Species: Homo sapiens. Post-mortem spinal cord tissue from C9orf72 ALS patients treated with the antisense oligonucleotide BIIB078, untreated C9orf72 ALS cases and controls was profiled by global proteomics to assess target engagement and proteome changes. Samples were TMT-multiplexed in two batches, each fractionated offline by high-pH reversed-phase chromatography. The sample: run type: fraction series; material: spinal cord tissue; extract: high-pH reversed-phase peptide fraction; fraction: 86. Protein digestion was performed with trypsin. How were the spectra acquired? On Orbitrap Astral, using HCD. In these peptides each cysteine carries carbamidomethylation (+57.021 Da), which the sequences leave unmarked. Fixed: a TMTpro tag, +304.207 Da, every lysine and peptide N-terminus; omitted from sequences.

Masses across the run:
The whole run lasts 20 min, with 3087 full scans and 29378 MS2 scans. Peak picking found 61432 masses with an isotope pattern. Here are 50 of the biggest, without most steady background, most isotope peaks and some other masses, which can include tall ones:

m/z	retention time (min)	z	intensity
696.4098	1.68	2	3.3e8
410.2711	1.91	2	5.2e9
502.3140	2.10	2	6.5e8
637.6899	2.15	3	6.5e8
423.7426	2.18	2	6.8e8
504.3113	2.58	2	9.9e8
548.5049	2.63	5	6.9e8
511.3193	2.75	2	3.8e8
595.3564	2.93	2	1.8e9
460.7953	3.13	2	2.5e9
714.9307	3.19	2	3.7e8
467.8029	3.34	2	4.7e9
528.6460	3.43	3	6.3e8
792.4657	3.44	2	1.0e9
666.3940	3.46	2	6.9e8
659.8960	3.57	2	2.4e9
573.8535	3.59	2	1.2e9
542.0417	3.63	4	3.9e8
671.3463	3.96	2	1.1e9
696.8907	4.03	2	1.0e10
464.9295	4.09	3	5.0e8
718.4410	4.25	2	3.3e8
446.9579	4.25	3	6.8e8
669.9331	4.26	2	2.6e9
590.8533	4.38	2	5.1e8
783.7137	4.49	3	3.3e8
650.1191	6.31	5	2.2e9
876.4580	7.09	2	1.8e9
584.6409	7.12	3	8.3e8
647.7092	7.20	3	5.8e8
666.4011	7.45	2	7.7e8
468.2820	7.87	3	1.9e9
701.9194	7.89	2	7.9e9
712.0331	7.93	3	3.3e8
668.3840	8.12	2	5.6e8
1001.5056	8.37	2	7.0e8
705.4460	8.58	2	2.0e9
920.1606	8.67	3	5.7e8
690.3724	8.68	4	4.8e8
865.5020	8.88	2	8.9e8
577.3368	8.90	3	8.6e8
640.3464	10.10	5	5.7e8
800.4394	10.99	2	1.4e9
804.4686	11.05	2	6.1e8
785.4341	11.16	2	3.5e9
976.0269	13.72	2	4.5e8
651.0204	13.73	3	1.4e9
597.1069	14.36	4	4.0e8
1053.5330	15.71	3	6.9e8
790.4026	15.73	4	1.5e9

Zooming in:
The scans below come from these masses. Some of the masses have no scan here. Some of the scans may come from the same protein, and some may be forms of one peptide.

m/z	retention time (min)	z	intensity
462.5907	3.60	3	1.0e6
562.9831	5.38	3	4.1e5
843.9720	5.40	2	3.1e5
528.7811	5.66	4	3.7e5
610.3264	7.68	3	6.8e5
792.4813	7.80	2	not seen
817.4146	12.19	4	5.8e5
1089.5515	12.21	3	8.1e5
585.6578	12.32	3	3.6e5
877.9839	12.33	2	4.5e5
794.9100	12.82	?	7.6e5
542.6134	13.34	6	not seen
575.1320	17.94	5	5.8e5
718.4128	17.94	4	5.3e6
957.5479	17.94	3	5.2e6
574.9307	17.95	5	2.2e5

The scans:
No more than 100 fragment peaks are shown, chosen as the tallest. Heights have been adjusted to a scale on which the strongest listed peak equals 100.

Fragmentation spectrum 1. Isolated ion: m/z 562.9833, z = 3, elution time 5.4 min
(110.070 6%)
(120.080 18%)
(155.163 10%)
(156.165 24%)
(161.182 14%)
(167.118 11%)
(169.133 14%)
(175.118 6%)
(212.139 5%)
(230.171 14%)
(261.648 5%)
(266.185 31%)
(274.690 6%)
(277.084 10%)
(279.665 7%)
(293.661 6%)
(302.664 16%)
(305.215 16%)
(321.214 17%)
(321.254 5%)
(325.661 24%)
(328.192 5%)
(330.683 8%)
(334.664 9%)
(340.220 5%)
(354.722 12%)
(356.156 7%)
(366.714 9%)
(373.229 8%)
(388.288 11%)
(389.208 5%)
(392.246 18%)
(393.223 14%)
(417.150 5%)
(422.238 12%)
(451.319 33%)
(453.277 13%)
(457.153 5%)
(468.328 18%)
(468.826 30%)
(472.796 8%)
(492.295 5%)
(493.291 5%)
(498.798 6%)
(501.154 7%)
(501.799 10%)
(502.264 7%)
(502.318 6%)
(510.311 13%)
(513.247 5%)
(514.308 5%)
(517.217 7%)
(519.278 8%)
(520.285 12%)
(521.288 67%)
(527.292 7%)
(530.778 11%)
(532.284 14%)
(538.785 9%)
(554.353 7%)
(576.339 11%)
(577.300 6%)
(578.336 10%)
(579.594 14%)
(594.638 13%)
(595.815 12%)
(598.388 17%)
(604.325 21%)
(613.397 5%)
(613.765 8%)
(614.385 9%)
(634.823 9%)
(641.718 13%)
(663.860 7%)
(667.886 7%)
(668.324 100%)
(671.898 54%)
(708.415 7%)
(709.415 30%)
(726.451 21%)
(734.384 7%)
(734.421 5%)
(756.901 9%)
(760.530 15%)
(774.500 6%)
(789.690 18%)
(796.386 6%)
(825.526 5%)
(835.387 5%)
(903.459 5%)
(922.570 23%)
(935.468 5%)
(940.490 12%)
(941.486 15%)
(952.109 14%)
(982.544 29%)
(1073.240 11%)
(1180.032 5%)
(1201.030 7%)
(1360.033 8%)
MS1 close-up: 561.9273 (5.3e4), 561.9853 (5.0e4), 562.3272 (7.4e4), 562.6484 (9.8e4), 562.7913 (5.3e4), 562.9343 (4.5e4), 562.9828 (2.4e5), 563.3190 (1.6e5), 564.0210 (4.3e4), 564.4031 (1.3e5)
Proposed peptide: SEM(ox)PPVQFK
Estimated probability: 99%
Protein: Rap1 GTPase-GDP dissociation stimulator 1 (RAP1GDS1, P52306)
Peaks accounted for: 120.080 imm F, 305.215 intact tag, 392.246 b1+, 422.238 PPVQ internal, 451.319 y1+, 453.277 y5-NH3++, 493.291 a2+, 501.799 y6-NH3++, 510.311 y6++, 521.288 b2+, 598.388 y2+, 604.325 b3-CH4SO+, 668.324 b3+, 709.415 y3-NH3+, 726.451 y3+, 922.570 y5+

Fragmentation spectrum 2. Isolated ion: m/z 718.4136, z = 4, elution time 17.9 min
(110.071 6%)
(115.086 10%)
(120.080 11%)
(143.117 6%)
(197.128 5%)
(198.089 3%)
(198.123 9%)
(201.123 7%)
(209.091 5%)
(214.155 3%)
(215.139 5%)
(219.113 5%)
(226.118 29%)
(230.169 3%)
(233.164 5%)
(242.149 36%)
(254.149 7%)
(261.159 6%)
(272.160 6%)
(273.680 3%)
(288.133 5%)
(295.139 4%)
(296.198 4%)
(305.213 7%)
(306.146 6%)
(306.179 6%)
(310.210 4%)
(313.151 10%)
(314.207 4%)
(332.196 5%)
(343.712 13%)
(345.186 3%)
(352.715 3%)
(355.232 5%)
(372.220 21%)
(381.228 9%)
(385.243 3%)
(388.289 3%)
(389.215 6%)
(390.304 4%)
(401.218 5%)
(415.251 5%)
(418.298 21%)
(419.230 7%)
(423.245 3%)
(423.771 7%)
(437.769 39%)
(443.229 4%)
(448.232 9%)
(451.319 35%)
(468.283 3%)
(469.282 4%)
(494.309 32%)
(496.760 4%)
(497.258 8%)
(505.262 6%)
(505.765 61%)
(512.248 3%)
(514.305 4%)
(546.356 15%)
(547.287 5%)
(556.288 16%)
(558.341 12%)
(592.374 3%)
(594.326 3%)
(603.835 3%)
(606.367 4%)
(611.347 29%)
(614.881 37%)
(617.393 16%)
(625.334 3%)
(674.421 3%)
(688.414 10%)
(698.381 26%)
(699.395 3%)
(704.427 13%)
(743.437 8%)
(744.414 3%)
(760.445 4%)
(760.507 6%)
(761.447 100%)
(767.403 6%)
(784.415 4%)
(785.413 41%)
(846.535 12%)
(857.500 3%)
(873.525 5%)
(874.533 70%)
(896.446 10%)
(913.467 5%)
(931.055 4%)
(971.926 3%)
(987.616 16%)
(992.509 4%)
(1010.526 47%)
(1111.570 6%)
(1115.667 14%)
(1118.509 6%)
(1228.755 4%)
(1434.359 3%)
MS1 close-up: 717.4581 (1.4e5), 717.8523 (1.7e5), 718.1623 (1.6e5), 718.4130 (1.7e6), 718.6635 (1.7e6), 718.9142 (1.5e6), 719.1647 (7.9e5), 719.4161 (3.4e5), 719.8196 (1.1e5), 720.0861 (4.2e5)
Proposed peptide: IQASGILQLFASLLTPQSSCK
Estimated probability: 99%
Protein: Rap1 GTPase-GDP dissociation stimulator 1 (RAP1GDS1, P52306)
Peaks accounted for: 120.080 imm F, 197.128 LT-H2O internal, 198.123 PQ-CO internal, 201.123 SL internal, 214.155 LQ-CO internal, 215.139 LT internal, 219.113 FA internal, 226.118 PQ internal, 233.164 LF-CO internal, 242.149 LQ internal, 254.149 ASL-H2O internal, 261.159 LF internal, 272.160 ASL internal, 288.133 FAS-H2O internal, 295.139 PQS-H2O internal, 296.198 SLL-H2O internal, 305.213 intact tag, 306.146 FAS internal, 306.179 y2++, 313.151 PQS internal, 314.207 SLL internal, 332.196 LFA internal, 355.232 ILQ internal, 385.243 ASLL internal, 389.215 QLF internal, 390.304 a1+, 415.251 SLLT internal, 418.298 b1+, 419.230 LFAS internal, 448.232 y5-H2O++, 451.319 y1+, 496.760 y6-H2O++, 497.258 y6-NH3++, 505.765 y6++, 546.356 b2+, 547.287 y7-H2O++, 556.288 y7++, 594.326 y2-NH3+, 611.347 y2+, 617.393 b3+, 698.381 y3+, 704.427 b4+, 743.437 b5-H2O+, 744.414 b5-NH3+, 761.447 b5+, 767.403 y4-H2O+, 785.413 y4+, 846.535 a6+, 857.500 b6-NH3+, 874.533 b6+, 896.446 y5-NH3+, 913.467 y5+, 987.616 b7+, 992.509 y6-H2O+, 1010.526 y6+, 1111.570 y7+, 1115.667 b8+, 1228.755 b9+

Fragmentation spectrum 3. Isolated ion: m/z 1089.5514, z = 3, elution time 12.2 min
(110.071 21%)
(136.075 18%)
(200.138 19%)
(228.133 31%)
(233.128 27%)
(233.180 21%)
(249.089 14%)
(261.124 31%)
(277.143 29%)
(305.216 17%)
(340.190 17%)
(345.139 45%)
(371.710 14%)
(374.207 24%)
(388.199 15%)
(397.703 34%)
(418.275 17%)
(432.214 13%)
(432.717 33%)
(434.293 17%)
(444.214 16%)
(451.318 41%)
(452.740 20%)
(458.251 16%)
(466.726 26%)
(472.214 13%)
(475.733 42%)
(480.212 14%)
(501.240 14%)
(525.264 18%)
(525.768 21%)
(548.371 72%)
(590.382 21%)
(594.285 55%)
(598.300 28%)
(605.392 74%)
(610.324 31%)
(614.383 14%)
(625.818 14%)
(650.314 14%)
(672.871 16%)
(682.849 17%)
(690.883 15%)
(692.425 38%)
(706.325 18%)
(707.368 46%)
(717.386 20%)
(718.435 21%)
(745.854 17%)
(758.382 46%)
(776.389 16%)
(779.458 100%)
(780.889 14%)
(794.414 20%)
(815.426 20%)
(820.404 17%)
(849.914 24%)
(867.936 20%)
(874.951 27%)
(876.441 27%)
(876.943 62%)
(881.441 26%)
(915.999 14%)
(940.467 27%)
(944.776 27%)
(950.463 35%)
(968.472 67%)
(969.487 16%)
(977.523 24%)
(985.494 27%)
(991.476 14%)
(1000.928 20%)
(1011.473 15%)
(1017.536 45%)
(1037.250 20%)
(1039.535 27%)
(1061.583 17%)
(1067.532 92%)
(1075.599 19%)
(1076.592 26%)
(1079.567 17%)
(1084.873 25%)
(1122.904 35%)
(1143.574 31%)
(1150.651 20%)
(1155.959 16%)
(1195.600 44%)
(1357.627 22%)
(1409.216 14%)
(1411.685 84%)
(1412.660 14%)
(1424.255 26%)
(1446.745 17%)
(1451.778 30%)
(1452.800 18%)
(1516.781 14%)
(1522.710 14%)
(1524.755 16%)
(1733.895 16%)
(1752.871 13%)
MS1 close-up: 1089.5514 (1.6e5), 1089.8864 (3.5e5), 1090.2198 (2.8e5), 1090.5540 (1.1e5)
Proposed peptide: CELSSSVQTDINLPYLTM(ox)DSSGPK
Estimated probability: 99%
Protein: Stress-70 protein, mitochondrial (HSPA9, P38646)
Peaks accounted for: 136.075 imm Y, 305.216 intact tag, 345.139 QTD internal, 374.207 LPY internal, 434.293 y1-NH3+, 451.318 y1+, 548.371 y2+, 594.285 b2+, 605.392 y3+, 692.425 y4+, 707.368 b3+, 758.382 y11++, 776.389 b4-H2O+, 779.458 y5+, 794.414 b4+, 881.441 b5+, 940.467 a6+, 950.463 b6-H2O+, 968.472 b6+, 977.523 y7-CH4SO+, 1039.535 a7+, 1067.532 b7+, 1195.600 b8+, 1411.685 b10+, 1451.778 y11-CH4SO+, 1524.755 b11+, 1733.895 b13-H2O+

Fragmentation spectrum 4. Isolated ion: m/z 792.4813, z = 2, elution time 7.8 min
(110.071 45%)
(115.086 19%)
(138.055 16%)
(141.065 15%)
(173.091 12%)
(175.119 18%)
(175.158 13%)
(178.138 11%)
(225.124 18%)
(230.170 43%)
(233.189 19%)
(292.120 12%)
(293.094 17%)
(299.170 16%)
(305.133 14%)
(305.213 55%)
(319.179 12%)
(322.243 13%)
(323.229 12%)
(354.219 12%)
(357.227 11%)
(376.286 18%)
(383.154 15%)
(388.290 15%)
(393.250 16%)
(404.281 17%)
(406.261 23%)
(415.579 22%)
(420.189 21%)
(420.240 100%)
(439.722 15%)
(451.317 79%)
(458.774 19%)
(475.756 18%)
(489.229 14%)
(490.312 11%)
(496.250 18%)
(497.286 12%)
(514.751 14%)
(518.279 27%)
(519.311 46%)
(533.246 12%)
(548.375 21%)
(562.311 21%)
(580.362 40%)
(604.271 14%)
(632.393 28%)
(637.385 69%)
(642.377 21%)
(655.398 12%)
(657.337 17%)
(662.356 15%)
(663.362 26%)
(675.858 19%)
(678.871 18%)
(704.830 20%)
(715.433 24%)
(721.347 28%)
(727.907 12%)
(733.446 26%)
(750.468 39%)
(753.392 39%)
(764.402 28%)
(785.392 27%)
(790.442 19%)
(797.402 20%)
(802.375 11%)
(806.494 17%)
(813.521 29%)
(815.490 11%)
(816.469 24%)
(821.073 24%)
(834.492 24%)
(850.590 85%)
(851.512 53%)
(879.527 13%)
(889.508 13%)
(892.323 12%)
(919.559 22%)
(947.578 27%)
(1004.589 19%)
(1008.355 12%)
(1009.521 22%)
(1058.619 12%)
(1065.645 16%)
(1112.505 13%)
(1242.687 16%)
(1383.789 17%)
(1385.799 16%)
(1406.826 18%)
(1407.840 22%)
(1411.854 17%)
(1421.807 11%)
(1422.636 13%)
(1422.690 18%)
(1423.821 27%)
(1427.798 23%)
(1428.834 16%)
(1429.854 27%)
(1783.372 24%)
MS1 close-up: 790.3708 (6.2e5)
Proposed peptide: DVLTTIGEK
Estimated probability: 99%
Protein: T-complex protein 11-like protein 1 (TCP11L1, Q9NUJ3)
Peaks accounted for: 305.213 intact tag, 420.240 b1+, 451.317 y1+, 519.311 b2+, 580.362 y2+, 632.393 b3+, 637.385 y3+, 715.433 b4-H2O+, 733.446 b4+, 750.468 y4+, 806.494 a5+, 816.469 b5-H2O+, 834.492 b5+, 851.512 y5+, 947.578 b6+, 1004.589 b7+, 1065.645 y7+

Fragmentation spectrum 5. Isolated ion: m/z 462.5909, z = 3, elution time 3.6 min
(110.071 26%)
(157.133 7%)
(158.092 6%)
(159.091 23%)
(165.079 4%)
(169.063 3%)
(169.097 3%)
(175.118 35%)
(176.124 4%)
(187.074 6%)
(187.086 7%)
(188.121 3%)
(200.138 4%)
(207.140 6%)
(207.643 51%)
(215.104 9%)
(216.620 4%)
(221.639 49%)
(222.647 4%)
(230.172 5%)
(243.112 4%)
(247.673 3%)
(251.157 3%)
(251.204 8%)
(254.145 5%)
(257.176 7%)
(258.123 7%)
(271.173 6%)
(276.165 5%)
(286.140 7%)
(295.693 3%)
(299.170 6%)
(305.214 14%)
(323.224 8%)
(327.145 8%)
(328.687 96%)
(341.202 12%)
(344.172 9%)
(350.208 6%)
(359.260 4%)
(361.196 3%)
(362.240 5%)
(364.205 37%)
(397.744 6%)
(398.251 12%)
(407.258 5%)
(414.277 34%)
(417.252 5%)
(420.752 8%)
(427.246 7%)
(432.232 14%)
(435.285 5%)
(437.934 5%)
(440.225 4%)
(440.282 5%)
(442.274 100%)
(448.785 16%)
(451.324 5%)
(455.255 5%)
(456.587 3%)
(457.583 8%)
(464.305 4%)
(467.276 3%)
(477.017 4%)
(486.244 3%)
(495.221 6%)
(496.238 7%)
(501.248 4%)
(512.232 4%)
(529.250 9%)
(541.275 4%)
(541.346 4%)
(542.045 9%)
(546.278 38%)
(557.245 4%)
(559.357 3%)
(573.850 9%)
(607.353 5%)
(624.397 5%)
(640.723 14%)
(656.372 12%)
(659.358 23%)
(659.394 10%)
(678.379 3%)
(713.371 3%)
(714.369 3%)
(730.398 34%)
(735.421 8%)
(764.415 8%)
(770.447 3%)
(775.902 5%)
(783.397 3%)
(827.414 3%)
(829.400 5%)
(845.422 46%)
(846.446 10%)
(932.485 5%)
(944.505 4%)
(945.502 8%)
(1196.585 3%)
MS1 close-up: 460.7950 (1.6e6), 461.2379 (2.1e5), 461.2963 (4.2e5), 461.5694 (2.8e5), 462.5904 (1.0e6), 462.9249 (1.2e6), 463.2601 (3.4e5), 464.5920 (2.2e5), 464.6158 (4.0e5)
Proposed peptide: HVDALNAWR
Estimated probability: 99%
Protein: Protein O-mannosyl-transferase TMTC4 (TMTC4, Q5T4D3)
Peaks accounted for: 110.071 imm H, 158.092 y1-NH3+, 159.091 imm W, 175.118 y1+, 215.104 VD internal, 216.620 y3++, 221.639 b1++, 258.123 AW internal, 271.173 b2++, 286.140 VDA internal, 299.170 ALN internal, 305.214 intact tag, 328.687 b3++, 344.172 y2-NH3+, 361.196 y2+, 364.205 b4++, 414.277 a1+, 420.752 b5++, 432.232 y3+, 442.274 b1+, 456.587 p-H2O+++, 529.250 y4-NH3+, 541.346 b2+, 546.278 y4+, 656.372 b3+, 659.358 y5+, 713.371 y6-NH3+, 730.398 y6+, 827.414 y7-H2O+, 845.422 y7+, 944.505 y8+

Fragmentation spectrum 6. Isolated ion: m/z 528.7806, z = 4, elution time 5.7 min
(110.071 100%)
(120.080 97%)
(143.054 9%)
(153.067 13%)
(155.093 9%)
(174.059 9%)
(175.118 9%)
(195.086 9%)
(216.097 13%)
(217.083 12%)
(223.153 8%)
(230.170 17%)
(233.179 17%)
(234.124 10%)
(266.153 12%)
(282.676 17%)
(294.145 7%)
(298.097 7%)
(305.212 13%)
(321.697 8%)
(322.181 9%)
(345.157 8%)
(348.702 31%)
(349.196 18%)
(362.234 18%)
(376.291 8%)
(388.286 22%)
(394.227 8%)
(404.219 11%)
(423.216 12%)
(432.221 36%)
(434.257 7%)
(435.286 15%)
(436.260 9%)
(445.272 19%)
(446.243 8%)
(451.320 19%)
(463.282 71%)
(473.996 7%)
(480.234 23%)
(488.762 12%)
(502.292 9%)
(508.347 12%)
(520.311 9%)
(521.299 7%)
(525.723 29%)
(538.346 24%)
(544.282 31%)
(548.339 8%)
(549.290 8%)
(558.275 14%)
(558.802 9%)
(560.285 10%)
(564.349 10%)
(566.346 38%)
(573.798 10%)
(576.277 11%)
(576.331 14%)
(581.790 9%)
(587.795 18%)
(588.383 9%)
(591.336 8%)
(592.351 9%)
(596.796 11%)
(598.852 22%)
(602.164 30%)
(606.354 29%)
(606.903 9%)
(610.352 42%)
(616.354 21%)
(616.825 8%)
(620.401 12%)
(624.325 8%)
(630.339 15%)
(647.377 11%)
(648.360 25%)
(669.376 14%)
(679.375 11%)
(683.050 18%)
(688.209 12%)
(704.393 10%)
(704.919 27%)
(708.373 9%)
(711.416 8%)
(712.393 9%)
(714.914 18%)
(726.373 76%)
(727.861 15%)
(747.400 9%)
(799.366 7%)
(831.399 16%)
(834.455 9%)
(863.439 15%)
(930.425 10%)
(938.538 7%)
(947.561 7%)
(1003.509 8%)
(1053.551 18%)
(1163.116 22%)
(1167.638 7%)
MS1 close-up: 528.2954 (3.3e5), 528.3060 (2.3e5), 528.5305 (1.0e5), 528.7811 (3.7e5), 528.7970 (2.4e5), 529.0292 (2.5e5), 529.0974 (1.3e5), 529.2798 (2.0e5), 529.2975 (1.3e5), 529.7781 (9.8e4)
Proposed peptide: GTFSQLSE(-h2o)LHCDK
Estimated probability: 60%
Also possible: GTFSQLS(-h2o)ELHCDK (prob. 20%); GTFS(-h2o)QLSELHCDK (prob. 5%)
These differ only in where the modification sits.
Protein: Hemoglobin subunit delta (HBD, P02042) (or a close relative)
Peaks accounted for (best match): 110.071 imm H, 120.080 imm F, 216.097 SQ internal, 298.097 HC internal, 305.212 intact tag, 362.234 b1+, 423.216 y4-H2O++, 432.221 y4++, 435.286 a2+, 445.272 b2-H2O+, 451.320 y1+, 463.282 b2+, 488.762 y5++, 544.282 y6++, 548.339 y2-H2O+, 566.346 y2+, 587.795 y7++, 610.352 b3+, 679.375 b4-H2O+, 708.373 y9++, 726.373 y3+, 831.399 b12++, 863.439 y4+, 938.538 b6+

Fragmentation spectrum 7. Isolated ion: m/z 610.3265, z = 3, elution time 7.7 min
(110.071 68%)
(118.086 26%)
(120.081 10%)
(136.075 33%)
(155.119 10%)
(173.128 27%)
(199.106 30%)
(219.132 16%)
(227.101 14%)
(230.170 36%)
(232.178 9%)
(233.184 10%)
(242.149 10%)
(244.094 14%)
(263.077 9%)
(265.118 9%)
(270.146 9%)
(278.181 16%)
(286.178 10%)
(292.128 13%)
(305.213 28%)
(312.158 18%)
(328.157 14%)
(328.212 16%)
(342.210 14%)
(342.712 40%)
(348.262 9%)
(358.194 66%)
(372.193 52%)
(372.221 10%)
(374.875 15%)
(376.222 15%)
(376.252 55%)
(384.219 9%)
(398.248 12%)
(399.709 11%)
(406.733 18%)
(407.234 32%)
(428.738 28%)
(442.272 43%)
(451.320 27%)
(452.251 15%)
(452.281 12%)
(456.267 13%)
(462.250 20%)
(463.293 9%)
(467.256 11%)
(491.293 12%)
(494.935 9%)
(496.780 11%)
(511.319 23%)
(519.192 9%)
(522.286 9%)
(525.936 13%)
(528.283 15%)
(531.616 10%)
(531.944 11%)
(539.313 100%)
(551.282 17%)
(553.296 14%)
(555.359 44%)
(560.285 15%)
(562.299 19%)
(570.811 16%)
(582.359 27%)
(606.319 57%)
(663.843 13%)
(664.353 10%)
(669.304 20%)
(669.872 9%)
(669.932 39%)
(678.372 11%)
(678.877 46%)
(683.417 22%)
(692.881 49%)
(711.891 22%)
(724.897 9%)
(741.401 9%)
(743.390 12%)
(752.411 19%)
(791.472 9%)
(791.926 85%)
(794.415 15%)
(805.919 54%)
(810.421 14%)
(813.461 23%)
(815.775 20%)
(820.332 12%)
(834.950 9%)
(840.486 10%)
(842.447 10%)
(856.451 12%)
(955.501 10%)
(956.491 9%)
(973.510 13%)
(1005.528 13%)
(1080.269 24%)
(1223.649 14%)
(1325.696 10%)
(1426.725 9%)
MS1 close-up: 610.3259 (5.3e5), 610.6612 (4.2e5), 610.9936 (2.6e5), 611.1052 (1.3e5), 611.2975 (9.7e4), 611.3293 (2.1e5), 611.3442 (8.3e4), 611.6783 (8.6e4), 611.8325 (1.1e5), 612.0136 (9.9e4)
Proposed peptide: WDHLQRPFPETV
Estimated probability: 99%
Protein: T-complex protein 11-like protein 1 (TCP11L1, Q9NUJ3)
Peaks accounted for: 110.071 imm H, 118.086 y1+, 120.081 imm F, 219.132 y2+, 305.213 intact tag, 372.193 b3++, 398.248 LQR internal, 428.738 b4++, 463.293 a1+, 491.293 b1+, 562.299 b6-NH3++, 570.811 b6++, 606.319 b2+, 692.881 b8++, 741.401 b9++, 743.390 b3+, 805.919 b10++, 856.451 b4+, 955.501 y8-H2O+, 956.491 y8-NH3+, 973.510 y8+, 1223.649 y10+

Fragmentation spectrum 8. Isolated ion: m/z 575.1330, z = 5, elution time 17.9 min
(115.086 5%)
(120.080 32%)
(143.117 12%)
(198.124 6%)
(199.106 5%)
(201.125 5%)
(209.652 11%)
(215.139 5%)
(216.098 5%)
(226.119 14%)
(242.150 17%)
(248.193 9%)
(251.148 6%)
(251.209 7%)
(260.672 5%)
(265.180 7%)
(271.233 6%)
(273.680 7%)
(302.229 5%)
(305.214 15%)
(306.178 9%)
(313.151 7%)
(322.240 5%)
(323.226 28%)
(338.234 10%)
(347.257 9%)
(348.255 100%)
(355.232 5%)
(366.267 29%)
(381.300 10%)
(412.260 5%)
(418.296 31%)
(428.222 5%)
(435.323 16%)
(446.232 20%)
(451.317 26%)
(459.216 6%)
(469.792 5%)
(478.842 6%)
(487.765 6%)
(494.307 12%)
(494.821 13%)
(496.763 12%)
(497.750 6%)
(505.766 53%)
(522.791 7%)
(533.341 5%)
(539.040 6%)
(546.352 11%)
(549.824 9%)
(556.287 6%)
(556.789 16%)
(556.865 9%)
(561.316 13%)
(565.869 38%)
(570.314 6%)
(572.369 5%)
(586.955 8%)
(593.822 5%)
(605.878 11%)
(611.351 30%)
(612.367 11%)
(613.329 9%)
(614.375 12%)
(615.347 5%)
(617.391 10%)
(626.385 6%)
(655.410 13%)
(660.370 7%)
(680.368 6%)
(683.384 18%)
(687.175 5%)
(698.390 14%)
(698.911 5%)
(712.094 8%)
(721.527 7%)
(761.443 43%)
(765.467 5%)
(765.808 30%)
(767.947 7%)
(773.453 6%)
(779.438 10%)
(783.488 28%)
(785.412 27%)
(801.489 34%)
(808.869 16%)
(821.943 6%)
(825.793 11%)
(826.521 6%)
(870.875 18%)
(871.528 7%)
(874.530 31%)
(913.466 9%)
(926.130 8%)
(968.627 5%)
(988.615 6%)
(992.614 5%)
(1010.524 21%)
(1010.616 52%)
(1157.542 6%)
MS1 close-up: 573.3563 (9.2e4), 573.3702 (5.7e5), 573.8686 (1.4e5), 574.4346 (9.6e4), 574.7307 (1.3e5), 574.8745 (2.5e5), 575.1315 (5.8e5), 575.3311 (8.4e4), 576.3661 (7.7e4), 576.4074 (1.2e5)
Proposed peptide: IQASGILQLFASLLTPQSSCK isolated at M+1
Estimated probability: 99%
Protein: Rap1 GTPase-GDP dissociation stimulator 1 (RAP1GDS1, P52306)
Peaks accounted for: 120.080 imm F, 216.098 ASG internal, 305.214 intact tag, 306.178 y2++, 313.151 PQS internal, 355.232 ILQ internal, 418.296 b1+, 451.317 y1+, 496.763 y6-H2O++, 505.766 y6++, 546.352 b2+, 556.287 y7++, 556.789 y7++ iso1, 611.351 y2+, 617.391 b3+, 660.370 y9-H2O++, 680.368 y3-H2O+, 698.390 y3+, 761.443 b5+, 785.412 y4+, 821.943 y12++, 874.530 b6+, 913.466 y5+, 1010.524 y6+

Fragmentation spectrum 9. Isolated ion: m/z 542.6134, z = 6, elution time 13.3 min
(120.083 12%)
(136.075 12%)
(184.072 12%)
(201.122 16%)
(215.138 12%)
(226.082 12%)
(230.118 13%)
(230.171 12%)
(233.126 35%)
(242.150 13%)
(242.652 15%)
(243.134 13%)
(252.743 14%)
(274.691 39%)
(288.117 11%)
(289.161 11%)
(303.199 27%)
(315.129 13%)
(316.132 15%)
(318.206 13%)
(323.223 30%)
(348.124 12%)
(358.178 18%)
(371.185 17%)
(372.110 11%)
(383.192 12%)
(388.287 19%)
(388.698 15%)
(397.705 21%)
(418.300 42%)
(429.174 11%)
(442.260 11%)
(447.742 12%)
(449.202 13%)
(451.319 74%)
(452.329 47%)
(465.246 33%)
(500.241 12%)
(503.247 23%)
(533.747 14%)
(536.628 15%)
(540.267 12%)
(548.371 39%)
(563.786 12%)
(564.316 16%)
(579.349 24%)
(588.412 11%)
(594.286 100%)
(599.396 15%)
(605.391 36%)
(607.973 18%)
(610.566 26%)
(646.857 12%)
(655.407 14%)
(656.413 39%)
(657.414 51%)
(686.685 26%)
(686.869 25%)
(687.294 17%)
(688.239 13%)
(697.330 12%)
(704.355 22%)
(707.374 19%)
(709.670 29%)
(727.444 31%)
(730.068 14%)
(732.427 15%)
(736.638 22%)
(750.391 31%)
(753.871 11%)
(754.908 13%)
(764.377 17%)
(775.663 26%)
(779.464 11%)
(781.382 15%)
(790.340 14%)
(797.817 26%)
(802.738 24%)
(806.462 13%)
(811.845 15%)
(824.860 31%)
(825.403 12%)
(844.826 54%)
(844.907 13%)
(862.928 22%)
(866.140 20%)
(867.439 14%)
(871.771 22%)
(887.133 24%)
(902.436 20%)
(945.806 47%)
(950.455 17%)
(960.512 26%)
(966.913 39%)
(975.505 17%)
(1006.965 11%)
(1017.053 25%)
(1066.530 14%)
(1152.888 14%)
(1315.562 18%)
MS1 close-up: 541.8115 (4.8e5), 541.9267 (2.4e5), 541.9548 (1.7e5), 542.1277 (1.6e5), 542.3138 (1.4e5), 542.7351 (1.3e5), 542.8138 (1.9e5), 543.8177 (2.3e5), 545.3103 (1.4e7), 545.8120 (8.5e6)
Against scan 3, this peptide measures about 16.00 Da lighter. The peaks in common include scan 3's b2+, b3+, y1+, y2+, y3+ and y5+. Shifted by that mass, divided by the ion's charge: that scan's y11++ to 750.391.
Proposed peptide: CELSSSVQTDINLPYLTMDSSGPK
Estimated probability: 90%
Protein: Stress-70 protein, mitochondrial (HSPA9, P38646)
Peaks accounted for: 136.075 imm Y, 274.691 y2++, 303.199 y3++, 348.124 TMD internal, 447.742 y6++, 451.319 y1+, 465.246 b1+, 548.371 y2+, 563.786 y8++, 594.286 b2+, 605.391 y3+, 707.374 b3+, 750.391 y11++, 779.464 y5+, 950.455 b6-H2O+

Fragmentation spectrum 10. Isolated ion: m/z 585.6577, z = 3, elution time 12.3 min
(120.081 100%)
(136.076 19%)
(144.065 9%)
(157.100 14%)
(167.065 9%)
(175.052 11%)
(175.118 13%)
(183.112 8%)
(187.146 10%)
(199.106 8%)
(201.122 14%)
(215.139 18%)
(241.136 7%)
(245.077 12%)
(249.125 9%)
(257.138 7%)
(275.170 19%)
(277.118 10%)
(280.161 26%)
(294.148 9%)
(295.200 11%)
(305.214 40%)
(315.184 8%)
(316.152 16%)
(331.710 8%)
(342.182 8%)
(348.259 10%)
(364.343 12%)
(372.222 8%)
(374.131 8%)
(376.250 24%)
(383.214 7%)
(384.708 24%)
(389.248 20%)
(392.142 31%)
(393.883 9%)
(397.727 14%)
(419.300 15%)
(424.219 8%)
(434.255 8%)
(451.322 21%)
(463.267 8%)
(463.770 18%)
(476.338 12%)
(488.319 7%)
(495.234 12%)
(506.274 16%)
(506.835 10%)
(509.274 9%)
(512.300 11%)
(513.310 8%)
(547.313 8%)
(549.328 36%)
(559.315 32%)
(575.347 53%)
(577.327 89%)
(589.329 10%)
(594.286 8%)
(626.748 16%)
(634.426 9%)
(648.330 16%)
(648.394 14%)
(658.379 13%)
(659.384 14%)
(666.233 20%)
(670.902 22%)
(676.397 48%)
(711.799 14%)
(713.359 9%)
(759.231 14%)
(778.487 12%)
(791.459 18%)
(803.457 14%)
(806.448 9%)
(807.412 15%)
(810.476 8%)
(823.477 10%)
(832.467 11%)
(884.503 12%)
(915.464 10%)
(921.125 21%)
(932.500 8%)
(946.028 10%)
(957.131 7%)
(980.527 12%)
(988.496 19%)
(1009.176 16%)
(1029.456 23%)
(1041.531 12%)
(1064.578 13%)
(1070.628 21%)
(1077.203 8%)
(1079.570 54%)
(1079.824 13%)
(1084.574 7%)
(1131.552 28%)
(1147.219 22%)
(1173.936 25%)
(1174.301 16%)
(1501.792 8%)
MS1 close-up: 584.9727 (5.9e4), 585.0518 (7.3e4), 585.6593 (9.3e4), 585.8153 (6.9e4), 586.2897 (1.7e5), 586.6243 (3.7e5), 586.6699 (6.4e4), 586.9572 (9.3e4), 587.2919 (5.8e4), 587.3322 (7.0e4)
Proposed peptide: ANSVFEDLSVTLR
Estimated probability: 99%
Protein: Renin receptor (ATP6AP2, O75787)
Peaks accounted for: 120.081 imm F, 175.118 y1+, 305.214 intact tag, 348.259 a1+, 372.222 y3-NH3+, 374.131 FED-H2O internal, 376.250 b1+, 389.248 y3+, 392.142 FED internal, 488.319 y4+, 549.328 a3+, 559.315 b3-H2O+, 575.347 y5+, 577.327 b3+, 648.394 a4+, 658.379 b4-H2O+, 676.397 b4+, 803.457 y7+, 915.464 y8-NH3+, 932.500 y8+, 1079.570 y9+

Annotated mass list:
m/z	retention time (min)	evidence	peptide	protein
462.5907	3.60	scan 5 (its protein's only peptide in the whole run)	HVDALNAWR	TMTC4 (rests on one peptide)
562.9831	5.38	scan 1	SEM(ox)PPVQFK	RAP1GDS1
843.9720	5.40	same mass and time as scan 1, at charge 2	SEM(ox)PPVQFK	RAP1GDS1
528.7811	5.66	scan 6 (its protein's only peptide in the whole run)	GTFSQLSE(-h2o)LHCDK (site uncertain)	HBD (or a close relative) (rests on one peptide)
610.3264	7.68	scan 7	WDHLQRPFPETV	TCP11L1
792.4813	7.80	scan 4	DVLTTIGEK	TCP11L1
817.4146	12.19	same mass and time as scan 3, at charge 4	CELSSSVQTDINLPYLTM(ox)DSSGPK	HSPA9
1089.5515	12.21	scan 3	CELSSSVQTDINLPYLTM(ox)DSSGPK	HSPA9
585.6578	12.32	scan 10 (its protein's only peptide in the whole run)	ANSVFEDLSVTLR	ATP6AP2 (rests on one peptide)
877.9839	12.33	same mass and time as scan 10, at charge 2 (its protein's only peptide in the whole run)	ANSVFEDLSVTLR	ATP6AP2 (rests on one peptide)
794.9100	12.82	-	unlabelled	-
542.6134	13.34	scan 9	CELSSSVQTDINLPYLTMDSSGPK	HSPA9
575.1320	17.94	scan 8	IQASGILQLFASLLTPQSSCK isolated at M+1	RAP1GDS1
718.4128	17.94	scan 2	IQASGILQLFASLLTPQSSCK	RAP1GDS1
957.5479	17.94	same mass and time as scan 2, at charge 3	IQASGILQLFASLLTPQSSCK	RAP1GDS1
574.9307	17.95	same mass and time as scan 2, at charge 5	IQASGILQLFASLLTPQSSCK	RAP1GDS1

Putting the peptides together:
- Scans 1, 2 and 8: 2 peptides of Rap1 GTPase-GDP dissociation stimulator 1 (RAP1GDS1, P52306). These scans cover residues 45-65 and 413-421 of its 607 residues.
- Scans 4 and 7: 2 peptides of T-complex protein 11-like protein 1 (TCP11L1, Q9NUJ3). These scans cover residues 315-326 and 391-399 of its 509 residues.